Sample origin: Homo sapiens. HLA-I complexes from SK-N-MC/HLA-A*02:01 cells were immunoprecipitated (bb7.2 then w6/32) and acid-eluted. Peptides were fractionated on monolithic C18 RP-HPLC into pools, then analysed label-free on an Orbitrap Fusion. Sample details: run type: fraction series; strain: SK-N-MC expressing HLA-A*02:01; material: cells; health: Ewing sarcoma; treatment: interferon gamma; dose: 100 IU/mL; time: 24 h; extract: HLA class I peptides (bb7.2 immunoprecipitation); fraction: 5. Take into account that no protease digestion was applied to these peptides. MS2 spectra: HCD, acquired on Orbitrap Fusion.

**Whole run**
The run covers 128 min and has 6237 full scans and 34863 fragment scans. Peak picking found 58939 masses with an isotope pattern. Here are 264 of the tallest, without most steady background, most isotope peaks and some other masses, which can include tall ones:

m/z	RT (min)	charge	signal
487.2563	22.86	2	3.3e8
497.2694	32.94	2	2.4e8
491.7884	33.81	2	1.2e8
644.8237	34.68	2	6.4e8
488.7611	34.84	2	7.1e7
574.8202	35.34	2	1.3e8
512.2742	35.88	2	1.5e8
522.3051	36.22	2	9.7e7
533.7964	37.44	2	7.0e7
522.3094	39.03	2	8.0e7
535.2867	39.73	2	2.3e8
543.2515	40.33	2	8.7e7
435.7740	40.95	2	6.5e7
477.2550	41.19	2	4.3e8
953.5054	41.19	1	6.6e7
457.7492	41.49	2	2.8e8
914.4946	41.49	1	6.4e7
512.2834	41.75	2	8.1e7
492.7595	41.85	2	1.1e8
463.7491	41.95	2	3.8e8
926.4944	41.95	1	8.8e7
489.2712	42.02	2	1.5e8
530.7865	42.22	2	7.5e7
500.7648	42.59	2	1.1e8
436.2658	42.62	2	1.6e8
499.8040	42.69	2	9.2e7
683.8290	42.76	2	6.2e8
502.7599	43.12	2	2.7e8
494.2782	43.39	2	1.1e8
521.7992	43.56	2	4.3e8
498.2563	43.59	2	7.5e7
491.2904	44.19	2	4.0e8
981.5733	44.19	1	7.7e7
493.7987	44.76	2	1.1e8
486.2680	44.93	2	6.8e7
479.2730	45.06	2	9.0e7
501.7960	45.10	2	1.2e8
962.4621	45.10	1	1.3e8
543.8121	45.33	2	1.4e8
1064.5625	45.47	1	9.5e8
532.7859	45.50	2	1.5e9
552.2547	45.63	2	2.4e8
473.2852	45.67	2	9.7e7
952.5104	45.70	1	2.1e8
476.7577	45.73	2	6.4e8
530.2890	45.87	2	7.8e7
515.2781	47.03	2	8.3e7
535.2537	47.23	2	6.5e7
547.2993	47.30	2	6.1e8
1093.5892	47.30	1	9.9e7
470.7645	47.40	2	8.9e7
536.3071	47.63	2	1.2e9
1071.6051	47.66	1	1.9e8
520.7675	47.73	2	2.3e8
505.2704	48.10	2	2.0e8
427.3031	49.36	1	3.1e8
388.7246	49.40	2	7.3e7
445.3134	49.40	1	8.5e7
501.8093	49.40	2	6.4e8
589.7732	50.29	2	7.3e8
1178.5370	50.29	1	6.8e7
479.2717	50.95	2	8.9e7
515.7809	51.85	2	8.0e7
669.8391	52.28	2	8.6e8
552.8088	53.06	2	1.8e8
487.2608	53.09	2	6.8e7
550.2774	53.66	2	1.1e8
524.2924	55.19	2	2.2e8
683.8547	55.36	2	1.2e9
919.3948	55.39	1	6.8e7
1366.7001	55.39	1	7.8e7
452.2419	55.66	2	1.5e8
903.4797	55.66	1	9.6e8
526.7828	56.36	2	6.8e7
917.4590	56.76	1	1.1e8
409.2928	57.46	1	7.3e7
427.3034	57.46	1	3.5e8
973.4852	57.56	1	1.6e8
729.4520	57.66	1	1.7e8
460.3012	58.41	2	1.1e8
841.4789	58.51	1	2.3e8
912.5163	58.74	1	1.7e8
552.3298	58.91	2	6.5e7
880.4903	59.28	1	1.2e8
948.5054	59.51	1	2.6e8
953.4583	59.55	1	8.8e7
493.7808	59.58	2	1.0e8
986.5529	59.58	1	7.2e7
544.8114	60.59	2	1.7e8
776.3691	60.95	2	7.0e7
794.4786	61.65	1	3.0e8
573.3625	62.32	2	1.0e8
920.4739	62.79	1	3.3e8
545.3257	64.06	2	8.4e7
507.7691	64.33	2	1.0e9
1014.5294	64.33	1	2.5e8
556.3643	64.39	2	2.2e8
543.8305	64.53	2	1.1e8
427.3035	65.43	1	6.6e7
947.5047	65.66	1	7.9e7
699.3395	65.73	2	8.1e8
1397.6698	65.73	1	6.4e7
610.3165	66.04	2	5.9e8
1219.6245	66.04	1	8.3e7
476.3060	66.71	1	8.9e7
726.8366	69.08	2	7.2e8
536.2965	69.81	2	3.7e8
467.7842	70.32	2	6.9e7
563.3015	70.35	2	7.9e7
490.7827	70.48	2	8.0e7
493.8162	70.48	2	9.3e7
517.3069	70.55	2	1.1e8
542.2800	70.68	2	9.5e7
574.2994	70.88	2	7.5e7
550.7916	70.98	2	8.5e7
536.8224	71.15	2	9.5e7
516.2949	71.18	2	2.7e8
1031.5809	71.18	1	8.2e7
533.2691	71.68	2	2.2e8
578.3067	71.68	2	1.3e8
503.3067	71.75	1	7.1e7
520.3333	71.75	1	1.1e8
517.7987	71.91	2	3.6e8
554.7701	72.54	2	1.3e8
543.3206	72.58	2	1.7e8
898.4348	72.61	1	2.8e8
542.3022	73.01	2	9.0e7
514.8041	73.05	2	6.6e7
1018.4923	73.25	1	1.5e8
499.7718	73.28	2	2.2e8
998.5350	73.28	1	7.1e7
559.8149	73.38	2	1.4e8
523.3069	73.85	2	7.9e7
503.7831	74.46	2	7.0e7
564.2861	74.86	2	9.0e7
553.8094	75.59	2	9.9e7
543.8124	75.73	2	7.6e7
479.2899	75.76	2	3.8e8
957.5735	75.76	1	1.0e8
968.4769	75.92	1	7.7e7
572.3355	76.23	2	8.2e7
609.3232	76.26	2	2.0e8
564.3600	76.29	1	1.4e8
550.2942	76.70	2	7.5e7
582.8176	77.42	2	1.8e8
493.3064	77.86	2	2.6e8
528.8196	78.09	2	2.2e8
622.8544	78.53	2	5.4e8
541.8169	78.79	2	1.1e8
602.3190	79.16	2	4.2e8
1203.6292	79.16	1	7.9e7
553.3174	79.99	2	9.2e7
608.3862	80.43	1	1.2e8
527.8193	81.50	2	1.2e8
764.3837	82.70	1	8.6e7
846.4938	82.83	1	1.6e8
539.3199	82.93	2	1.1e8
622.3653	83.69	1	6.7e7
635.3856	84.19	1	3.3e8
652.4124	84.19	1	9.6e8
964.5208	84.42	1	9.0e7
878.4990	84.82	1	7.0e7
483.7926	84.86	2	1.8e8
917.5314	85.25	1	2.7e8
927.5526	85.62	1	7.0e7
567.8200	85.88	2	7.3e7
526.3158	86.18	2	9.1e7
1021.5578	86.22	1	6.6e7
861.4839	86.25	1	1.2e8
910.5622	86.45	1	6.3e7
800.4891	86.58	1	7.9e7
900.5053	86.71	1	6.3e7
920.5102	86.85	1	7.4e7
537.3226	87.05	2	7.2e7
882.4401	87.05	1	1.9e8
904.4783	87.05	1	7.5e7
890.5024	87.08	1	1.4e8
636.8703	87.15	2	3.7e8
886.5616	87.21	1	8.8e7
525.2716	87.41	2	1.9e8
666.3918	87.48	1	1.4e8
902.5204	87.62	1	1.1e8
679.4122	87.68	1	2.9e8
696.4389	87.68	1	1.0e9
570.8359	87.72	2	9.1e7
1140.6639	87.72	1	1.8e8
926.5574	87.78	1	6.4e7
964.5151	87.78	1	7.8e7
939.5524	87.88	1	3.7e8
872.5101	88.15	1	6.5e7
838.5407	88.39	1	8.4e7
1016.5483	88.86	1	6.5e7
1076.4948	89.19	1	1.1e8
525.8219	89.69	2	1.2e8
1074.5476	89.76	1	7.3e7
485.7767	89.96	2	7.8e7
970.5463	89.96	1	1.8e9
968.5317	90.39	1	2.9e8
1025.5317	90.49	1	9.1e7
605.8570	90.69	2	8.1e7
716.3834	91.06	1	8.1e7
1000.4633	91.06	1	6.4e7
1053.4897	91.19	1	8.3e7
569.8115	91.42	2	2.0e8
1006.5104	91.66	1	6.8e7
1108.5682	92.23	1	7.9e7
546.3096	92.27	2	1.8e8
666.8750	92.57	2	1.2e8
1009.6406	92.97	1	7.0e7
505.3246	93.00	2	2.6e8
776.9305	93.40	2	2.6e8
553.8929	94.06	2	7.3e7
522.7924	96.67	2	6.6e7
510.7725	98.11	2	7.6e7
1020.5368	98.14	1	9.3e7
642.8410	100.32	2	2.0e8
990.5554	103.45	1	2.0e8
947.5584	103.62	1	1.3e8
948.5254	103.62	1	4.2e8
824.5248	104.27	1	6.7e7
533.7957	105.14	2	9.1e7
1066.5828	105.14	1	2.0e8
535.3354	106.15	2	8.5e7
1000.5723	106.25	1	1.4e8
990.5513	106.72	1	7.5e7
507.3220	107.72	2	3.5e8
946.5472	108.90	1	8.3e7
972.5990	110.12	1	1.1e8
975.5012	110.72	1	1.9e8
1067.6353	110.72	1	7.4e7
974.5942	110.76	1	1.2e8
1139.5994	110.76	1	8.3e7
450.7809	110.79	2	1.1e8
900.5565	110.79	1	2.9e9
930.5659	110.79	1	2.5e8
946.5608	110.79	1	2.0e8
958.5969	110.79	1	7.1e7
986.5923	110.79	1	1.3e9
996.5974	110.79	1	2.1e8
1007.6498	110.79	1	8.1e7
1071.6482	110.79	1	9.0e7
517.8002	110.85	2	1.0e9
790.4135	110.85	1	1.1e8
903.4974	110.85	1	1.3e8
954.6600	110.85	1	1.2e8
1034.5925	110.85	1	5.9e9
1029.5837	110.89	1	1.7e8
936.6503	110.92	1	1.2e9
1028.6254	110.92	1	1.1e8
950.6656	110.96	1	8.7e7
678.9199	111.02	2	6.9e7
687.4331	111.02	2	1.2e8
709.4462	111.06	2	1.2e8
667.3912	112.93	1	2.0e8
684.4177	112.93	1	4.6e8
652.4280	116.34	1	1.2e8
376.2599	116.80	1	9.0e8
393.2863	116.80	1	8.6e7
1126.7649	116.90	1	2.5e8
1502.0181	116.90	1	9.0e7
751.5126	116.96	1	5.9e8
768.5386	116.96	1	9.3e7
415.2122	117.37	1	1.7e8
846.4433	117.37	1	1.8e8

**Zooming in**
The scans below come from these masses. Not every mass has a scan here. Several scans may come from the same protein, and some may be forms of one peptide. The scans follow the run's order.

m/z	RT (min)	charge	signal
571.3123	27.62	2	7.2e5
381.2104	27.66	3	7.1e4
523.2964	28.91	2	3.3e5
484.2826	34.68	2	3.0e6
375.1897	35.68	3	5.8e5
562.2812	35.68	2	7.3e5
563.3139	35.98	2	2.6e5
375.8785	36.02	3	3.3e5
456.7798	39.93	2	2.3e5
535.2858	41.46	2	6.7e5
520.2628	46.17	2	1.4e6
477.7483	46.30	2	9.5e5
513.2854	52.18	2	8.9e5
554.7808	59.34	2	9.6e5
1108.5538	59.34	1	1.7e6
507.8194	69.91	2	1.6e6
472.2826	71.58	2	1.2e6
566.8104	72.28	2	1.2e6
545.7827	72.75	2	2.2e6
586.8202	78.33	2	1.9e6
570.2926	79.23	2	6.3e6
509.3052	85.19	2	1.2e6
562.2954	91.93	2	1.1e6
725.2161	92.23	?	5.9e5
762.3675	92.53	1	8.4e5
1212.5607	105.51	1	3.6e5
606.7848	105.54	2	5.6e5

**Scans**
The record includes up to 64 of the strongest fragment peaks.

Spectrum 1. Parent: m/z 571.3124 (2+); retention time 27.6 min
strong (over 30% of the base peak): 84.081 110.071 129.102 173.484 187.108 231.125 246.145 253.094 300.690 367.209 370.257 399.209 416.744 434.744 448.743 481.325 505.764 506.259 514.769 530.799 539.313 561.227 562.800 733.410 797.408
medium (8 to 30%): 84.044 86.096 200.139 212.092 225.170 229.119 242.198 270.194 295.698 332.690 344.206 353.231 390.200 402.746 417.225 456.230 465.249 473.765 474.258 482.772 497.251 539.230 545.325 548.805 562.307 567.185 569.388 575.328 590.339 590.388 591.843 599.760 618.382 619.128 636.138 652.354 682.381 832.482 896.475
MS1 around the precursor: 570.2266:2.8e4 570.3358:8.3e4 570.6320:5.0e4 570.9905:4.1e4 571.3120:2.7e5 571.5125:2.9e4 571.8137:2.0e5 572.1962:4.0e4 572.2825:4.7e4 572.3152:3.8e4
Match: RLM(ox)KHDVNL
Assignment confidence: 99%
Source protein: Pre-mRNA-processing-splicing factor 8 (PRPF8, Q6P2Q9)
Peak identities: y2 246.145, b2 270.194, b3 417.225, b4 545.325, b5 682.381, b6 797.408, b6(2+) 399.209, b7 896.475, b7(2+) 448.743, b8(2+) 505.764, y2-17 229.119, b3-64 353.231, b4-64 481.325, b5-64 618.382, b5-18(2+) 332.690, b6-64 733.410, b6-18(2+) 390.200, b7-64 832.482, b8-17(2+) 497.251, a2 242.198, parent-64(2+) 539.313, parent-18(2+) 562.307, parent-17(2+) 562.800, K-17 immonium 84.081, L/I immonium 86.096, H immonium 110.071

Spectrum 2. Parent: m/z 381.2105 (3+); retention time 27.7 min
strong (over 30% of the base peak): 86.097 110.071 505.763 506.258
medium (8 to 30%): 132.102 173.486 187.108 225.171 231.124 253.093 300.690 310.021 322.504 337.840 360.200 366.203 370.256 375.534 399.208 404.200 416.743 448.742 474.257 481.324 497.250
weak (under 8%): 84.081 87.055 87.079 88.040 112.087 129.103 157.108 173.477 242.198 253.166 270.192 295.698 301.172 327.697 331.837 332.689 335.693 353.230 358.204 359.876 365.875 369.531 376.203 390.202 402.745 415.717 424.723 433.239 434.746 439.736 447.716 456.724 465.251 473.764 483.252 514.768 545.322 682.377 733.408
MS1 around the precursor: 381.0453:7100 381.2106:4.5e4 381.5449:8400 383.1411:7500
Same neutral mass as scan 1, at another charge and at about the same time. The peaks in common include scan 1's b2, b4, b5, b6(2+), b7(2+) and b8(2+).
Match: RLM(ox)KHDVNL
Assignment confidence: 99%
Source protein: Pre-mRNA-processing-splicing factor 8 (PRPF8, Q6P2Q9)
Peak identities: y1 132.102, b2 270.192, b4 545.322, b5 682.377, b6(2+) 399.208, b7(2+) 448.742, b8(2+) 505.763, b2-17 253.166, b3-64 353.230, b4-64 481.324, b5-18(2+) 332.689, b6-64 733.408, b6-18(2+) 390.202, b7-18(2+) 439.736, b8-17(2+) 497.250, a2 242.198, parent-64(3+) 359.876, parent-17(3+) 375.534, HD internal 253.093, K-17 immonium 84.081, L/I immonium 86.097, N immonium 87.055, D immonium 88.040, H immonium 110.071, R-17 immonium 112.087

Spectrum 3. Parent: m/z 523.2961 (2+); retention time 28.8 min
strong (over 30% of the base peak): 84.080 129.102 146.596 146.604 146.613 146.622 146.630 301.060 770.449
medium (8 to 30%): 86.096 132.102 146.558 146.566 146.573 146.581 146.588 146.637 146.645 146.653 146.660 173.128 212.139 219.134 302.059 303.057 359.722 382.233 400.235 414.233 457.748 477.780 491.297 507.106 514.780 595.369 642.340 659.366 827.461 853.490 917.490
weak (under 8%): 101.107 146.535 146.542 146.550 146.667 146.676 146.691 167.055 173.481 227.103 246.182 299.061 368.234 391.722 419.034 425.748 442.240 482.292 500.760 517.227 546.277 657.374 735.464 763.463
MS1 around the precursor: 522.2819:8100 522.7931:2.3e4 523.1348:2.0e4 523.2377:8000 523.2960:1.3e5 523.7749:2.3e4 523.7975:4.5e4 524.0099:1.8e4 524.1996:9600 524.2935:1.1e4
Match: KM(ox)IRNPASL
Assignment confidence: 99%
Source protein: Ephrin type-B receptor 1 (EPHB1, P54762) (or a close relative)
Peak identities: y1 132.102, y2 219.134, y6 657.374, y7 770.449, y8 917.490, b5 659.366, b7 827.461, b7(2+) 414.233, b8(2+) 457.748, y8-64 853.490, b2-64 212.139, b5-64 595.369, b5-17 642.340, b7-64 763.463, a1 101.107, parent-64(2+) 491.297, parent-17(2+) 514.780, K-17 immonium 84.080, L/I immonium 86.096

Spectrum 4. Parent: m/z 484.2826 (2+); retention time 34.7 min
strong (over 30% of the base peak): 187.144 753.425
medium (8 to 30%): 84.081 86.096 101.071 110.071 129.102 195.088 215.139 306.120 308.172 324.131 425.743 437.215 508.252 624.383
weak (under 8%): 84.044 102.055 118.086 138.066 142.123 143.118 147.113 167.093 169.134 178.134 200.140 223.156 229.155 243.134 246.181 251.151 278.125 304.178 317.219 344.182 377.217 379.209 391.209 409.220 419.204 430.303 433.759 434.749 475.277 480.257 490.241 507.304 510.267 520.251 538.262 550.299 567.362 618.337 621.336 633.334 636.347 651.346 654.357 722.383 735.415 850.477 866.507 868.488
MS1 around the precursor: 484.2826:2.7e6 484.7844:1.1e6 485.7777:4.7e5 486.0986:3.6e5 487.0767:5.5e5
Match: TLEGHLAKV
Assignment confidence: 99%
Source protein: Kinesin-like protein KIFC1 (KIFC1, Q9BW19)
Peak identities: y1 118.086, y2 246.181, y3 317.219, y4 430.303, y5 567.362, y6 624.383, y7 753.425, y7(2+) 377.217, y8 866.507, y8(2+) 433.759, b2 215.139, b3 344.182, b5 538.262, b6 651.346, b7 722.383, b8 850.477, b8(2+) 425.743, y2-17 229.155, y7-18 735.415, b5-18 520.251, b6-18 633.334, a2 187.144, a5 510.267, parent-18(2+) 475.277, GH-28 internal 167.093, GH internal 195.088, AK internal 200.140, HL-28 internal 223.156, LE internal 243.134, HL internal 251.151, EGH-18 internal 306.120, GHL internal 308.172, EGH internal 324.131, GHLA internal 379.209, LEGH internal 437.215, E-18 immonium 84.044, K-17 immonium 84.081, L/I immonium 86.096, E immonium 102.055, H immonium 110.071

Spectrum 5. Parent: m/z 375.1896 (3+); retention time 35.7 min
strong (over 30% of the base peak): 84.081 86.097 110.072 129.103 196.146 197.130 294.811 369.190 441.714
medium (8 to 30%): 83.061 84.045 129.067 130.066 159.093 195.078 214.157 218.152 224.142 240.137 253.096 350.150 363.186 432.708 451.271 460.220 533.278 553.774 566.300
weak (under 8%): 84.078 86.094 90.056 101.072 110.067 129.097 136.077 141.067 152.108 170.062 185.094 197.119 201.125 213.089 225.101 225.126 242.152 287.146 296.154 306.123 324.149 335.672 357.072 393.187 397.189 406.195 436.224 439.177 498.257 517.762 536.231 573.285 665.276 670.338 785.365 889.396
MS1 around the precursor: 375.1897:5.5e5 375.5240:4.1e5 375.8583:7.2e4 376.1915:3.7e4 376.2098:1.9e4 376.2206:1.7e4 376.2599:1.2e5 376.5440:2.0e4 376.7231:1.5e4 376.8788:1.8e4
Match: QLPDHWEKA
Assignment confidence: 99%
Source protein: Laminin subunit beta-1 (LAMB1, P07942)
Peak identities: y1 90.056, y2 218.152, y4 533.278, y5 670.338, y5(2+) 335.672, y6 785.365, y6(2+) 393.187, y7(2+) 441.714, y7(3+) 294.811, y8(2+) 498.257, b2 242.152, b5(2+) 296.154, b8(2+) 517.762, y2-17 201.125, y7-18(2+) 432.708, b2-18 224.142, b2-17 225.126, b4-18 436.224, b5-18 573.285, b5-18(2+) 287.146, b7-17 889.396, a1 101.072, a2 214.157, parent-18(3+) 369.190, PD-28 internal 185.094, PD internal 213.089, DH-28 internal 225.101, DH internal 253.096, HW internal 324.149, PDH internal 350.150, DHW internal 439.177, PDHW internal 536.231, PDHWE internal 665.276, E-18 immonium 84.045, K-17 immonium 84.081, L/I immonium 86.097, H immonium 110.072, W immonium 159.093

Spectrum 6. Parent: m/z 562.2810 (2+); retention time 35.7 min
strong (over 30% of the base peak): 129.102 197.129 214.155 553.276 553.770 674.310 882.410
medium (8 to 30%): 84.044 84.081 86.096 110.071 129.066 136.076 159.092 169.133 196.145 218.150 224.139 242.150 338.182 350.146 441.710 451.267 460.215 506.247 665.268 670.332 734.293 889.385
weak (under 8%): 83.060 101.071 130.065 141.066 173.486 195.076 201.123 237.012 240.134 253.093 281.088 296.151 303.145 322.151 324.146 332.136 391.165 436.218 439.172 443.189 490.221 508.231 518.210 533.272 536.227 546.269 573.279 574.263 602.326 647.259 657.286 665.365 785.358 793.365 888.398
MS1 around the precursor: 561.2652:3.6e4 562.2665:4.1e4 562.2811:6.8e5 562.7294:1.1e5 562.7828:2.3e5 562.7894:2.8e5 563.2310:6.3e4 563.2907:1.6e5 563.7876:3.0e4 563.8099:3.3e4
The same neutral mass as scan 5, at another charge and at about the same time. The peaks in common include scan 5's b2, b5(2+), y2, y4, y5, y6 and y7(2+).
Match: QLPDHWEKA
Assignment confidence: 99%
Source protein: Laminin subunit beta-1 (LAMB1, P07942)
Peak identities: y2 218.150, y4 533.272, y5 670.332, y6 785.358, y7 882.410, y7(2+) 441.710, b2 242.150, b5(2+) 296.151, y2-17 201.123, b2-18 224.139, b4-18 436.218, b5-18 573.279, b5-17 574.263, b7-18 888.398, b7-17 889.385, a1 101.071, a2 214.155, parent-18(2+) 553.276, parent-17(2+) 553.770, DH internal 253.093, HW internal 324.146, PDH internal 350.146, DHW internal 439.172, PDHW internal 536.227, PDHWE internal 665.268, PDHWEK internal 793.365, E-18 immonium 84.044, K-17 immonium 84.081, L/I immonium 86.096, H immonium 110.071, W immonium 159.092
Likely also present: RTSDVDYRL (2+), giving y3 451.267, b4 460.215, y5 665.365, b6 674.310

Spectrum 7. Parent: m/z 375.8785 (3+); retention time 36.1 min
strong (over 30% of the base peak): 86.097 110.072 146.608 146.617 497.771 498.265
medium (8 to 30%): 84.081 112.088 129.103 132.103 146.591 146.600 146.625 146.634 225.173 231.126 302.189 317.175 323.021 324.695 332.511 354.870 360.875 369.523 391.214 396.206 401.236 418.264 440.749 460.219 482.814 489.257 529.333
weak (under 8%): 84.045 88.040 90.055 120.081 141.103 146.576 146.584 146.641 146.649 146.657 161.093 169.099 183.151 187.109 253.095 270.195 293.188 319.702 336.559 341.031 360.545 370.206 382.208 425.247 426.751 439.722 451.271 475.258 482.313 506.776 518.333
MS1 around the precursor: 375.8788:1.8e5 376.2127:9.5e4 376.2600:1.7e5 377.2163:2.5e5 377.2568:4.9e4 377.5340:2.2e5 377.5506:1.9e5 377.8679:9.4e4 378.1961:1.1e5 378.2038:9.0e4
Compared with scan 2, the neutral mass is about 16.00 Da lighter. Shared peaks include scan 2's b2 and y1. Shifted by that mass, divided by the ion's charge: scan 2's b4 to 529.333, b6(2+) to 391.214, b7(2+) to 440.749, b8(2+) to 497.771.
Match: RLMKHDVNL
Assignment confidence: 99%
Source protein: Pre-mRNA-processing-splicing factor 8 (PRPF8, Q6P2Q9)
Peak identities: y1 132.103, b2 270.195, b3 401.236, b4 529.333, b6(2+) 391.214, b7(2+) 440.749, b8(2+) 497.771, b5-18(2+) 324.695, b6-18(2+) 382.208, b8-17(2+) 489.257, parent-17(3+) 370.206, K-17 immonium 84.081, L/I immonium 86.097, D immonium 88.040, H immonium 110.072, R-17 immonium 112.088

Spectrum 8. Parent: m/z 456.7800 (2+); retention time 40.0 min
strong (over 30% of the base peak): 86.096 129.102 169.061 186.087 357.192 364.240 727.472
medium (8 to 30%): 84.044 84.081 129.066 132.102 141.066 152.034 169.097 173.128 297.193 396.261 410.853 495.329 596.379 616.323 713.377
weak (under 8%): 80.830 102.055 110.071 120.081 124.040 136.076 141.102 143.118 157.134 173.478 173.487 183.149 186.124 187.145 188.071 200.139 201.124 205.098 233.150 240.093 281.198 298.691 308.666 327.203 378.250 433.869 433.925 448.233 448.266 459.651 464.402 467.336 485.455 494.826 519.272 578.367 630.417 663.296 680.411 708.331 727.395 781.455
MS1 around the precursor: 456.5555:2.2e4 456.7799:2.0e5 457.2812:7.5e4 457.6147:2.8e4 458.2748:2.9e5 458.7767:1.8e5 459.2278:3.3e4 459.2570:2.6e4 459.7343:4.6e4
Match: GQPAKVVTI
Assignment confidence: 90%
Source protein: Chromodomain-helicase-DNA-binding protein 8 (CHD8, Q9HCK8)
Peak identities: y1 132.102, y2 233.150, y6 630.417, y7 727.472, y7(2+) 364.240, b2 186.087, b7 680.411, b8 781.455, b2-17 169.061, parent-17(2+) 448.266, PA-28 internal 141.102, PA internal 169.097, VT-28 internal 173.128, AK internal 200.139, VT internal 201.124, PAK internal 297.193, PAKV internal 396.261, PAKVV internal 495.329, PAKVVT internal 596.379, Q-17 immonium 84.044, K-17 immonium 84.081, L/I immonium 86.096

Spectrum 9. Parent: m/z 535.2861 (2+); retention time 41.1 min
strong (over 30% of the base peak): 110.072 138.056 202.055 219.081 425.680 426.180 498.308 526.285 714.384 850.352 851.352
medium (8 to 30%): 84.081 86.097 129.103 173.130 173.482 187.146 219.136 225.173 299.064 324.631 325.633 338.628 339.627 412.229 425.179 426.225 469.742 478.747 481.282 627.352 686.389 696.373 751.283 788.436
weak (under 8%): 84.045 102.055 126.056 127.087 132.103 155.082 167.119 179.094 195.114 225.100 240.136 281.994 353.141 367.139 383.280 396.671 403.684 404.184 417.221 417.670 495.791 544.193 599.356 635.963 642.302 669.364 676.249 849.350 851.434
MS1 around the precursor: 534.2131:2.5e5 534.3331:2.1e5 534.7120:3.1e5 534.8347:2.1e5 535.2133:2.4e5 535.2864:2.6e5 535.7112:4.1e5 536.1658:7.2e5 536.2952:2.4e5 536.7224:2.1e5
Match: RILDESHSI
Assignment confidence: 99%
Source protein: Chromodomain-helicase-DNA-binding protein 8 (CHD8, Q9HCK8)
Peak identities: y1 132.103, y2 219.136, b3 383.280, b4 498.308, b5 627.352, b6 714.384, b7(2+) 426.225, b8(2+) 469.742, b4-17 481.282, b6-18 696.373, b7-18(2+) 417.221, a5 599.356, a6 686.389, parent-18(2+) 526.285, E-18 immonium 84.045, L/I immonium 86.097, E immonium 102.055, H immonium 110.072

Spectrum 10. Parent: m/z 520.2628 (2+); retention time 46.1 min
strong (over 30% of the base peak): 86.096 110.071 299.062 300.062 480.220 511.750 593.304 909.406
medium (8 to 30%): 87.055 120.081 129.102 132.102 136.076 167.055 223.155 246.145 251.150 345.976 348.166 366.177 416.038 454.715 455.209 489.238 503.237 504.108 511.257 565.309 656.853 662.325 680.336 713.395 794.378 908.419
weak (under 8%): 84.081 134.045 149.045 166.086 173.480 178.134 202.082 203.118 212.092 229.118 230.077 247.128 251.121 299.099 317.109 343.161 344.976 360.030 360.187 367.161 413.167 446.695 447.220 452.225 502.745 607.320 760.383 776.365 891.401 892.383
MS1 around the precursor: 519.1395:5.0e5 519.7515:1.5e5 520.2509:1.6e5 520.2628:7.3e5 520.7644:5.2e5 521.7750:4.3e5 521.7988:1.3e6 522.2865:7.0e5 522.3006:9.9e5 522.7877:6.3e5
Match: HLDNISNNL
Assignment confidence: 99%
Source protein: Aconitate hydratase, mitochondrial (ACO2, Q99798)
Peak identities: y1 132.102, y2 246.145, y3 360.187, y4 447.220, b2 251.150, b3 366.177, b4 480.220, b5 593.304, b6 680.336, b7 794.378, b8 908.419, b8(2+) 454.715, y2-17 229.118, y3-17 343.161, b3-18 348.166, b6-18 662.325, b7-18 776.365, b8-17 891.401, a2 223.155, a4 452.225, a5 565.309, parent-18(2+) 511.257, parent-17(2+) 511.750, SN internal 202.082, DN internal 230.077, L/I immonium 86.096, N immonium 87.055, H immonium 110.071

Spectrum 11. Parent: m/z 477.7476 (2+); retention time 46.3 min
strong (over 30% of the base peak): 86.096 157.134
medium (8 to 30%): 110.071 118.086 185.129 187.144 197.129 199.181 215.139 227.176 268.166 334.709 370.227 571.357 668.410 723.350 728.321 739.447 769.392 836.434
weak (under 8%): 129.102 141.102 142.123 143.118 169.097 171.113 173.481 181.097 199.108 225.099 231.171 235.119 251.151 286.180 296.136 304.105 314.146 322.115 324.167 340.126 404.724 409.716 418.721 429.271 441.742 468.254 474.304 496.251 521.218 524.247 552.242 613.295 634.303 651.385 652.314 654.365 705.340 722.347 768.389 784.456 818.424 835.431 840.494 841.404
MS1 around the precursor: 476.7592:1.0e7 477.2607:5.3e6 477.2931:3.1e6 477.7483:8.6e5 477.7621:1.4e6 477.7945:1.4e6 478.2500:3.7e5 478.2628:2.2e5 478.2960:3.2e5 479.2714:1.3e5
Match: LLDADIHSA
Assignment confidence: 70%
Also possible: anything else (30%)
Source protein: E3 ubiquitin-protein ligase UBR5 (UBR5, O95071), if the peptide is right
Peak identities: y3 314.146, y6 613.295, y7 728.321, y8 841.404, b2 227.176, y3-18 296.136, y5-18 524.247, a2 199.181, L/I immonium 86.096, H immonium 110.071
Likely also present: ALDSHPTIV (2+), giving y1 118.086, b2 185.129, y2 231.171, y4 429.271, b7 722.347, y7 768.389, b8 835.431

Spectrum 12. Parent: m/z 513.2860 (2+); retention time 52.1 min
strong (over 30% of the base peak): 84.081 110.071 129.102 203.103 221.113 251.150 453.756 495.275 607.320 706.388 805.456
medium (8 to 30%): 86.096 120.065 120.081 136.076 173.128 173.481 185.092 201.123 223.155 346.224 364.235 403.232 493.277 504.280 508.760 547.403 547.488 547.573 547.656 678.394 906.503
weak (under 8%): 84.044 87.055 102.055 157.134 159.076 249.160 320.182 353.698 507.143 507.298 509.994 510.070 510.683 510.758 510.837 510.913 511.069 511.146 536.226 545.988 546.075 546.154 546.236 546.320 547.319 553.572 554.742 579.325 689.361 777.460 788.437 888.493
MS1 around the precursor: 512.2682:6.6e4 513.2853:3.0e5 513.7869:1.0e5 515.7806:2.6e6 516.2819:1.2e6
Match: HLIENVVTT
Assignment confidence: 99%
Source protein: Laminin subunit beta-1 (LAMB1, P07942)
Peak identities: y1 120.065, y2 221.113, y3 320.182, b2 251.150, b3 364.235, b4 493.277, b5 607.320, b6 706.388, b6(2+) 353.698, b7 805.456, b7(2+) 403.232, b8 906.503, b8(2+) 453.756, y1-18 102.055, y2-18 203.103, b3-18 346.224, b6-17 689.361, b7-17 788.437, a2 223.155, a5 579.325, a6 678.394, a7 777.460, parent-18(2+) 504.280, VT-28 internal 173.128, VT internal 201.123, E-18 immonium 84.044, L/I immonium 86.096, N immonium 87.055, H immonium 110.071

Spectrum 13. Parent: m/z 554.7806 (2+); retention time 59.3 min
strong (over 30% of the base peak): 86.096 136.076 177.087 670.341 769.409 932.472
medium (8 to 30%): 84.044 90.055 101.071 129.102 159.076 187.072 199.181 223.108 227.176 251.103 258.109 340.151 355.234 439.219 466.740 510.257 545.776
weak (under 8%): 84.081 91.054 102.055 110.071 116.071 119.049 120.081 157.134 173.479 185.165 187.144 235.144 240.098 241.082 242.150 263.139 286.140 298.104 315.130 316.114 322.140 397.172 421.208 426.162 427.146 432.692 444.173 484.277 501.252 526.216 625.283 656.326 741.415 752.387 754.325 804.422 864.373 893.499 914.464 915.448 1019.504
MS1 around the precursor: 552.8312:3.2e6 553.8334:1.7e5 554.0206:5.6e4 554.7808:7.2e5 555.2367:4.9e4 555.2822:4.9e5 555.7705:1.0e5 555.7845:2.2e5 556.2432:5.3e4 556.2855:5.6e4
Match: LLQEGEVYSA
Assignment confidence: 99%
Source protein: Pre-mRNA-processing-splicing factor 8 (PRPF8, Q6P2Q9)
Peak identities: y1 90.055, y2 177.087, y3 340.151, y4 439.219, y6 625.283, y7 754.325, b2 227.176, b3 355.234, b4 484.277, b6 670.341, b7 769.409, b8 932.472, b9 1019.504, y2-18 159.076, y3-18 322.140, y4-18 421.208, y8-18 864.373, b7-17 752.387, b8-18 914.464, b8-17 915.448, a2 199.181, a7 741.415, parent-18(2+) 545.776, EG internal 187.072, YS-28 internal 223.108, VY-28 internal 235.144, QE-18 internal 240.098, LQ internal 242.150, YS internal 251.103, QE internal 258.109, VY internal 263.139, GEV internal 286.140, EGE-18 internal 298.104, QEG internal 315.130, EGE internal 316.114, QEGE internal 444.173, E-18 immonium 84.044, L/I immonium 86.096, Q immonium 101.071, E immonium 102.055, Y immonium 136.076

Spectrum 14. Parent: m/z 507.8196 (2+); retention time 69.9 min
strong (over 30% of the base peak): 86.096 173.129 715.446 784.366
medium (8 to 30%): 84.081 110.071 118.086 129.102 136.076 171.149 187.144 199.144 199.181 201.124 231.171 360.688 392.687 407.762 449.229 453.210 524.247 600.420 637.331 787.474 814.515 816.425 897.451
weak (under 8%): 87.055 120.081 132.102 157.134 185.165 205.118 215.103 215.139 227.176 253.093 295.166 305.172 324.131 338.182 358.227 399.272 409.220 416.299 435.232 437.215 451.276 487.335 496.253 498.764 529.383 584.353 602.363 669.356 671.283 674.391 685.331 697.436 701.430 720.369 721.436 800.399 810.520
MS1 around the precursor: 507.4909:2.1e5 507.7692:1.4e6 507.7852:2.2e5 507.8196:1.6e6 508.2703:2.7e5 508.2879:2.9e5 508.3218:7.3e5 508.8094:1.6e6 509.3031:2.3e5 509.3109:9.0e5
Match: VTVDALRKL
Assignment confidence: 50%
Also possible: SLVDAIKRL (40%)
Peak identities (top candidate): y1 132.102, y3 416.299, y4 529.383, y5 600.420, y6 715.446, y6(2+) 358.227, y7 814.515, y7(2+) 407.762, b2 201.124, y3-17 399.272, y6-18 697.436, a2 173.129, K-17 immonium 84.081, L/I immonium 86.096
Likely also present: SLHDAIM(ox)IV (2+), giving y1 118.086, y2 231.171, b3 338.182, b4 453.210, b5 524.247, b6 637.331, b7 784.366, b8 897.451

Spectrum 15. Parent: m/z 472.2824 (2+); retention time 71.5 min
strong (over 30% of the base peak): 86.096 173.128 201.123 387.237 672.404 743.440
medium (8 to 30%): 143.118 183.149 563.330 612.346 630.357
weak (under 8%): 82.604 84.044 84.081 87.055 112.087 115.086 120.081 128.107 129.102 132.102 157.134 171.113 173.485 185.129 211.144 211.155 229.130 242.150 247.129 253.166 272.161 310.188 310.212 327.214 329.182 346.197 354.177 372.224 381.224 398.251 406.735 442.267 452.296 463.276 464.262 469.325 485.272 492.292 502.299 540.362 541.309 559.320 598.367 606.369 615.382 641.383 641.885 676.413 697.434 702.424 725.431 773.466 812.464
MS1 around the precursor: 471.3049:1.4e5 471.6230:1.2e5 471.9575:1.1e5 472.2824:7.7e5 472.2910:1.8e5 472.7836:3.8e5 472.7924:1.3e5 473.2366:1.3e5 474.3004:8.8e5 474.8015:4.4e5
Match: SLAGLRVDL
Assignment confidence: 99%
Source protein: Nuclear factor erythroid 2-related factor 3 (NFE2L3, Q9Y4A8)
Peak identities: y1 132.102, y2 247.129, y3 346.197, y4 502.299, y5 615.382, y6 672.404, y7 743.440, y7(2+) 372.224, b2 201.123, b3 272.161, b4 329.182, b5 442.267, b6 598.367, b7 697.434, b8 812.464, b8(2+) 406.735, y4-17 485.272, y7-18 725.431, a2 173.128, parent-18(2+) 463.276, GL-28 internal 143.118, LA-28 internal 157.134, GL internal 171.113, LA internal 185.129, LAG internal 242.150, GLR internal 327.214, AGLR internal 398.251, L/I immonium 86.096, R-17 immonium 112.087

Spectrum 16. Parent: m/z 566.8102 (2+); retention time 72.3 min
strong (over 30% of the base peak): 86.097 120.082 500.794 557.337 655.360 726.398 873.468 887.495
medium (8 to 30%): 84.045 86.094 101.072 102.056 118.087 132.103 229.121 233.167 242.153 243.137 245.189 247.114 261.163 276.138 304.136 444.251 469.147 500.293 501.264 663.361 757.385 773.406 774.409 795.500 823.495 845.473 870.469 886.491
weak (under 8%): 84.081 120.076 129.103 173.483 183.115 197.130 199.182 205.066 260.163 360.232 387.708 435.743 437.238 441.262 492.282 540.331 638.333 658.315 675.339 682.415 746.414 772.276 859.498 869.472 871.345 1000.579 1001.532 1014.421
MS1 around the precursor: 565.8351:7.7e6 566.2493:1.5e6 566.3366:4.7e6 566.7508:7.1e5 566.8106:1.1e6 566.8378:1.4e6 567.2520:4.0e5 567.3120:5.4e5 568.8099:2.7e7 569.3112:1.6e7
Match: RLGNVDAFQL
Assignment confidence: 99%
Source protein: Pre-mRNA-processing-splicing factor 8 (PRPF8, Q6P2Q9)
Peak identities: y1 132.103, y2 260.163, b4 441.262, b5 540.331, b6 655.360, b7 726.398, b8 873.468, b8(2+) 437.238, b9 1001.532, b9(2+) 501.264, y2-18 242.153, y2-17 243.137, y6-17 675.339, b6-17 638.333, a8 845.473, FQ internal 276.138, Q-17 immonium 84.045, L/I immonium 86.097, Q immonium 101.072, F immonium 120.082

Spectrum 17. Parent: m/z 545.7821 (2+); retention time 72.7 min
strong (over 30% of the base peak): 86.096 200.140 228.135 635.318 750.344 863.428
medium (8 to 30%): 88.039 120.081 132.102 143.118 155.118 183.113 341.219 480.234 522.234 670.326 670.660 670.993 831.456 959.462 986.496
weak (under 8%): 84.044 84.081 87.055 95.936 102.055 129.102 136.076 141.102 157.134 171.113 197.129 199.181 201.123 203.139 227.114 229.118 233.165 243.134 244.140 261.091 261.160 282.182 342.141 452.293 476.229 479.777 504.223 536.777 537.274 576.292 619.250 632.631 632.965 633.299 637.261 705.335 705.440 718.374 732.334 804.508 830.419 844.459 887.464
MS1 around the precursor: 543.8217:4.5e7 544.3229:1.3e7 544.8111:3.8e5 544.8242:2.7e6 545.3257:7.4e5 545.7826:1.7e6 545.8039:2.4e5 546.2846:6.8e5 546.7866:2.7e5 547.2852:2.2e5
Match: NLLDSRMEI
Assignment confidence: 99%
Source protein: Laminin subunit beta-1 (LAMB1, P07942)
Peak identities: y1 132.102, y5 635.318, y6 750.344, y7 863.428, b2 228.135, b3 341.219, b7 830.419, b8 959.462, b8(2+) 480.234, y2-18 243.134, y6-18 732.334, a1 87.055, a2 200.140, parent-18(2+) 536.777, parent-17(2+) 537.274, LD-28 internal 201.123, LD internal 229.118, SR internal 244.140, ME internal 261.091, SRME internal 504.223, E-18 immonium 84.044, L/I immonium 86.096, D immonium 88.039, E immonium 102.055

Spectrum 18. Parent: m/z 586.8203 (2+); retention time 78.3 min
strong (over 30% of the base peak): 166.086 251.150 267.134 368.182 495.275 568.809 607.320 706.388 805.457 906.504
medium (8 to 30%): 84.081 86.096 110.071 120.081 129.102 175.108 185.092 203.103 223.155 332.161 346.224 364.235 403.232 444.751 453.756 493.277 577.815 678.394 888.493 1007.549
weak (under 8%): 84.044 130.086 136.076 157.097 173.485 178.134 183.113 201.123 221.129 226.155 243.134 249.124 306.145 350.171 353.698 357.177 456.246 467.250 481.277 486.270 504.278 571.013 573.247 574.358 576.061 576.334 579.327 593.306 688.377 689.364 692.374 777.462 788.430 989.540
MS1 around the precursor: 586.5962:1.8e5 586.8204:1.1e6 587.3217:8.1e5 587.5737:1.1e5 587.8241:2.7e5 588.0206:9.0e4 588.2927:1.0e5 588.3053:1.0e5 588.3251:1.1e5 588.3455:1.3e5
Relative to scan 12, this peptide measures about 147.07 Da heavier. The peaks in common include scan 12's b4, b5, b6, b6(2+), b7, b7(2+), b8 and b8(2+). Shifted by that mass: scan 12's y1 to 267.134 (y2 here), y2 to 368.182 (y3 here), y3 to 467.250 (y4 here).
Match: HLIENVVTTF
Assignment confidence: 99%
Source protein: Laminin subunit beta-1 (LAMB1, P07942)
Peak identities: y1 166.086, y2 267.134, y3 368.182, y4 467.250, b2 251.150, b3 364.235, b4 493.277, b5 607.320, b6 706.388, b6(2+) 353.698, b7 805.457, b7(2+) 403.232, b8 906.504, b8(2+) 453.756, b9 1007.549, b9(2+) 504.278, y2-18 249.124, y3-18 350.171, b3-18 346.224, b6-18 688.377, b6-17 689.364, b7-17 788.430, b8-18 888.493, b8-18(2+) 444.751, b9-18 989.540, b9-18(2+) 495.275, a2 223.155, a5 579.327, a6 678.394, a7 777.462, parent-18(2+) 577.815, TT-28 internal 175.108, VT-18 internal 183.113, TT-18 internal 185.092, VT internal 201.123, TT internal 203.103, IE internal 243.134, IEN internal 357.177, IENV internal 456.246, E-18 immonium 84.044, L/I immonium 86.096, H immonium 110.071, F immonium 120.081

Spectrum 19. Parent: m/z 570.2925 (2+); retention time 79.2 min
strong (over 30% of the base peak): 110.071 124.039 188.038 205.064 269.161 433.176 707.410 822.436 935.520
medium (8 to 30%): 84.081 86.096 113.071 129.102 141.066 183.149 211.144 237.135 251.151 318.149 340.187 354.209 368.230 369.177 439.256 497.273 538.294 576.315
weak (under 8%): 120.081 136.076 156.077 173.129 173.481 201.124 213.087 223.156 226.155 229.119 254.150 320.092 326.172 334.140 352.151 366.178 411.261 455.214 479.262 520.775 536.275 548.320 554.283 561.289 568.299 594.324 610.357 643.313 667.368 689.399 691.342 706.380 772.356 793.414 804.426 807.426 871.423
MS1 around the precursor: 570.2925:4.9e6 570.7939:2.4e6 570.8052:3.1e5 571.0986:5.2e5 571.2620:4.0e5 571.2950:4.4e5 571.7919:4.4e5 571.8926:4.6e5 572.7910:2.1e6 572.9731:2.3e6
Match: GM(ox)LDPLEVHL
Assignment confidence: 99%
Source protein: Pre-mRNA-processing-splicing factor 8 (PRPF8, Q6P2Q9)
Peak identities: y2 269.161, y3 368.230, y4 497.273, y5 610.357, y6 707.410, y6(2+) 354.209, y7 822.436, y8 935.520, b2 205.064, b3 318.149, b4 433.176, b6 643.313, b7 772.356, b8 871.423, y2-18 251.151, y4-18 479.262, y6-18 689.399, y7-18 804.426, b2-64 141.066, b3-64 254.150, b4-64 369.177, b8-64 807.426, parent-64(2+) 538.294, parent-18(2+) 561.289, PL-28 internal 183.149, LD-28 internal 201.124, PL internal 211.144, DP internal 213.087, LD internal 229.119, VH internal 237.135, LDP internal 326.172, PLE internal 340.187, EVH internal 366.178, LDPL internal 439.256, DPLE internal 455.214, PLEVH internal 576.315, L/I immonium 86.096, H immonium 110.071

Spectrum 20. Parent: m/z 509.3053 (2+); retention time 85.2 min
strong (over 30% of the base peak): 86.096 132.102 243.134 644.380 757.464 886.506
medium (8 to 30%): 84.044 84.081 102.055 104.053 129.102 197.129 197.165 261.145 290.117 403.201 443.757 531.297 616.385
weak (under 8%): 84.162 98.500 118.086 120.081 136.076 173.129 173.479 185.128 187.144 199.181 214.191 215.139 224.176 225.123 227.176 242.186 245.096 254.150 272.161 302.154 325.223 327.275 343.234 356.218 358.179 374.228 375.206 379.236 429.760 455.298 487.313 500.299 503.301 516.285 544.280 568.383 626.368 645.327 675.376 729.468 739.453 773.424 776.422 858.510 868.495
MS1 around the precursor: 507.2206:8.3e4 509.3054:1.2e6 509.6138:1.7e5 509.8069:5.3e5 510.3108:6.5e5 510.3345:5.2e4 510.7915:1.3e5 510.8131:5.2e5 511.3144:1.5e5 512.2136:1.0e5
Match: KITGMLLEI
Assignment confidence: 50%
Also possible: KITGMLLEL (50%)
Source protein: E3 ubiquitin-protein ligase UBR5 (UBR5, O95071) (or a close relative)
Peak identities (top candidate): y1 132.102, y2 261.145, y3 374.228, y4 487.313, y6 675.376, y7 776.422, b2 242.186, b3 343.234, b5 531.297, b6 644.380, b7 757.464, b7(2+) 379.236, b8 886.506, b8(2+) 443.757, y2-18 243.134, y3-18 356.218, b2-18 224.176, b3-18 325.223, b6-18 626.368, b7-18 739.453, b8-18 868.495, a2 214.191, a5 503.301, a6 616.385, a7 729.468, a8 858.510, parent-18(2+) 500.299, IT-28 internal 187.144, IT-18 internal 197.129, LL-28 internal 199.181, IT internal 215.139, LL internal 227.176, ITG-18 internal 254.150, ITG internal 272.161, TGM internal 290.117, GML internal 302.154, ITGM internal 403.201, E-18 immonium 84.044, K-17 immonium 84.081, L/I immonium 86.096, E immonium 102.055, M immonium 104.053

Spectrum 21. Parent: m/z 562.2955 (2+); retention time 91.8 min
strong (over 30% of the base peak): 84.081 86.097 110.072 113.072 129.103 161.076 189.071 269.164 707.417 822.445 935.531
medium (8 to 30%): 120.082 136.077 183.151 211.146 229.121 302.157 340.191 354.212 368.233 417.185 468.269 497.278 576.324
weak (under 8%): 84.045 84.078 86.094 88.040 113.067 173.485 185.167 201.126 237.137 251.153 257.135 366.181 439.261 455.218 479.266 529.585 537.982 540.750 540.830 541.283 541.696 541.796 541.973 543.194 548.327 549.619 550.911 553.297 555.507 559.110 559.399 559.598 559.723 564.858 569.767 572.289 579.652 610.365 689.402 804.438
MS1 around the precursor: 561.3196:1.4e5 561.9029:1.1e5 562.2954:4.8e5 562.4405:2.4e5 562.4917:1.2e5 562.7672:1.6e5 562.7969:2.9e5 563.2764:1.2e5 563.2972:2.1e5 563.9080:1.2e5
Relative to scan 19, this peptide measures about 15.99 Da lighter. Shared peaks include that scan's y2, y3, y4, y5, y6, y6(2+), y7 and y8. Shifted by that mass: that scan's b2 to 189.071, b3 to 302.157, b4 to 417.185.
Match: GMLDPLEVHL
Assignment confidence: 99%
Source protein: Pre-mRNA-processing-splicing factor 8 (PRPF8, Q6P2Q9)
Peak identities: y2 269.164, y3 368.233, y4 497.278, y5 610.365, y6 707.417, y6(2+) 354.212, y7 822.445, y8 935.531, y8(2+) 468.269, b2 189.071, b3 302.157, b4 417.185, y2-18 251.153, y4-18 479.266, y6-18 689.402, y7-18 804.438, a2 161.076, parent-18(2+) 553.297, PL-28 internal 183.151, LD-28 internal 201.126, PL internal 211.146, LD internal 229.121, VH internal 237.137, PLE internal 340.191, EVH internal 366.181, LDPL internal 439.261, DPLE internal 455.218, PLEVH internal 576.324, E-18 immonium 84.045, L/I immonium 86.097, D immonium 88.040, H immonium 110.072

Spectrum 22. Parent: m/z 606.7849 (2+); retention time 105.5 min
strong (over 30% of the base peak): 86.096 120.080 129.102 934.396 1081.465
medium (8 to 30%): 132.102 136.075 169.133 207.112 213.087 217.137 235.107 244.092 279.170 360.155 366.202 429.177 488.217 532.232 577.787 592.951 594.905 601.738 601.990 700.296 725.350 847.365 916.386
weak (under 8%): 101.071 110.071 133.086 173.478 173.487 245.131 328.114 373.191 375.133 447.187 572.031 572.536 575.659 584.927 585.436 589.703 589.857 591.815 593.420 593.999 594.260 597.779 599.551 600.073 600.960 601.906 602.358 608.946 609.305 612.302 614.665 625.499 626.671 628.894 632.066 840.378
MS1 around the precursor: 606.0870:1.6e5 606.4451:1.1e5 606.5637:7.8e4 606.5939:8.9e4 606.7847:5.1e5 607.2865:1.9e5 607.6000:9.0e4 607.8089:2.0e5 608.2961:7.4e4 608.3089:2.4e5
Match: IMQDPDFSFL
Assignment confidence: 99%
Source protein: Chromodomain-helicase-DNA-binding protein 8 (CHD8, Q9HCK8)
Peak identities: y1 132.102, y2 279.170, y3 366.202, y6 725.350, y7 840.378, b2 245.131, b3 373.191, b4 488.217, b6 700.296, b7 847.365, b8 934.396, b9 1081.465, b8-18 916.386, a2 217.137, parent-18(2+) 597.779, FS-28 internal 207.112, DP internal 213.087, FS internal 235.107, QD internal 244.092, DPD internal 328.114, PDF internal 360.155, MQD internal 375.133, PDFS internal 447.187, L/I immonium 86.096, Q immonium 101.071, F immonium 120.080

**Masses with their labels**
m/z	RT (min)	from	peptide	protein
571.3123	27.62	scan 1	RLM(ox)KHDVNL	PRPF8
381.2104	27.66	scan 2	RLM(ox)KHDVNL	PRPF8
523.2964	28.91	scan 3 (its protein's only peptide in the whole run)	KM(ox)IRNPASL	EPHB1 (or a close relative) (rests on one peptide)
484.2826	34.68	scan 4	TLEGHLAKV	KIFC1
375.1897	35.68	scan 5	QLPDHWEKA	LAMB1
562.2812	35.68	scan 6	QLPDHWEKA	LAMB1
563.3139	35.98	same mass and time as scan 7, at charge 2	RLMKHDVNL	PRPF8
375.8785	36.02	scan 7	RLMKHDVNL	PRPF8
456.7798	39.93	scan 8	GQPAKVVTI	CHD8
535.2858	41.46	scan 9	RILDESHSI	CHD8
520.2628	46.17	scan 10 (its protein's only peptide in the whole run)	HLDNISNNL	ACO2 (rests on one peptide)
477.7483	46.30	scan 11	LLDADIHSA (uncertain)	UBR5, if the peptide is right
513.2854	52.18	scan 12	HLIENVVTT	LAMB1
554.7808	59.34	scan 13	LLQEGEVYSA	PRPF8
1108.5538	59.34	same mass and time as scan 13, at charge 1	LLQEGEVYSA	PRPF8
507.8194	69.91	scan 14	VTVDALRKL (uncertain)	-
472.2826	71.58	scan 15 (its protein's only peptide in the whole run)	SLAGLRVDL	NFE2L3 (rests on one peptide)
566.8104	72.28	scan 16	RLGNVDAFQL	PRPF8
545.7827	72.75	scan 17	NLLDSRMEI	LAMB1
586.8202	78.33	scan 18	HLIENVVTTF	LAMB1
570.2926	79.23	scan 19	GM(ox)LDPLEVHL	PRPF8
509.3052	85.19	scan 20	KITGMLLEI (I or L uncertain)	UBR5 (or a close relative)
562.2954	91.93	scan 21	GMLDPLEVHL	PRPF8
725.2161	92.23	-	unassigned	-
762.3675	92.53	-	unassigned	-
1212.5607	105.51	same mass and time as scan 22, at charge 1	IMQDPDFSFL	CHD8
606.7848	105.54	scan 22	IMQDPDFSFL	CHD8

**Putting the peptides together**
- Scans 1, 2, 7, 13, 16, 19 and 21: 4 peptides of Pre-mRNA-processing-splicing factor 8 (PRPF8, Q6P2Q9). These scans cover residues 565-574, 1141-1149, 1867-1876 and 2319-2328 of its 2335 residues.
- Scans 5, 6, 12, 17 and 18: 4 peptides of Laminin subunit beta-1 (LAMB1, P07942). These scans cover residues 94-103, 246-254 and 619-627 of its 1786 residues.
- Scans 8, 9 and 22: 3 peptides of Chromodomain-helicase-DNA-binding protein 8 (CHD8, Q9HCK8). These scans cover residues 332-340, 728-736 and 1949-1958 of its 2581 residues.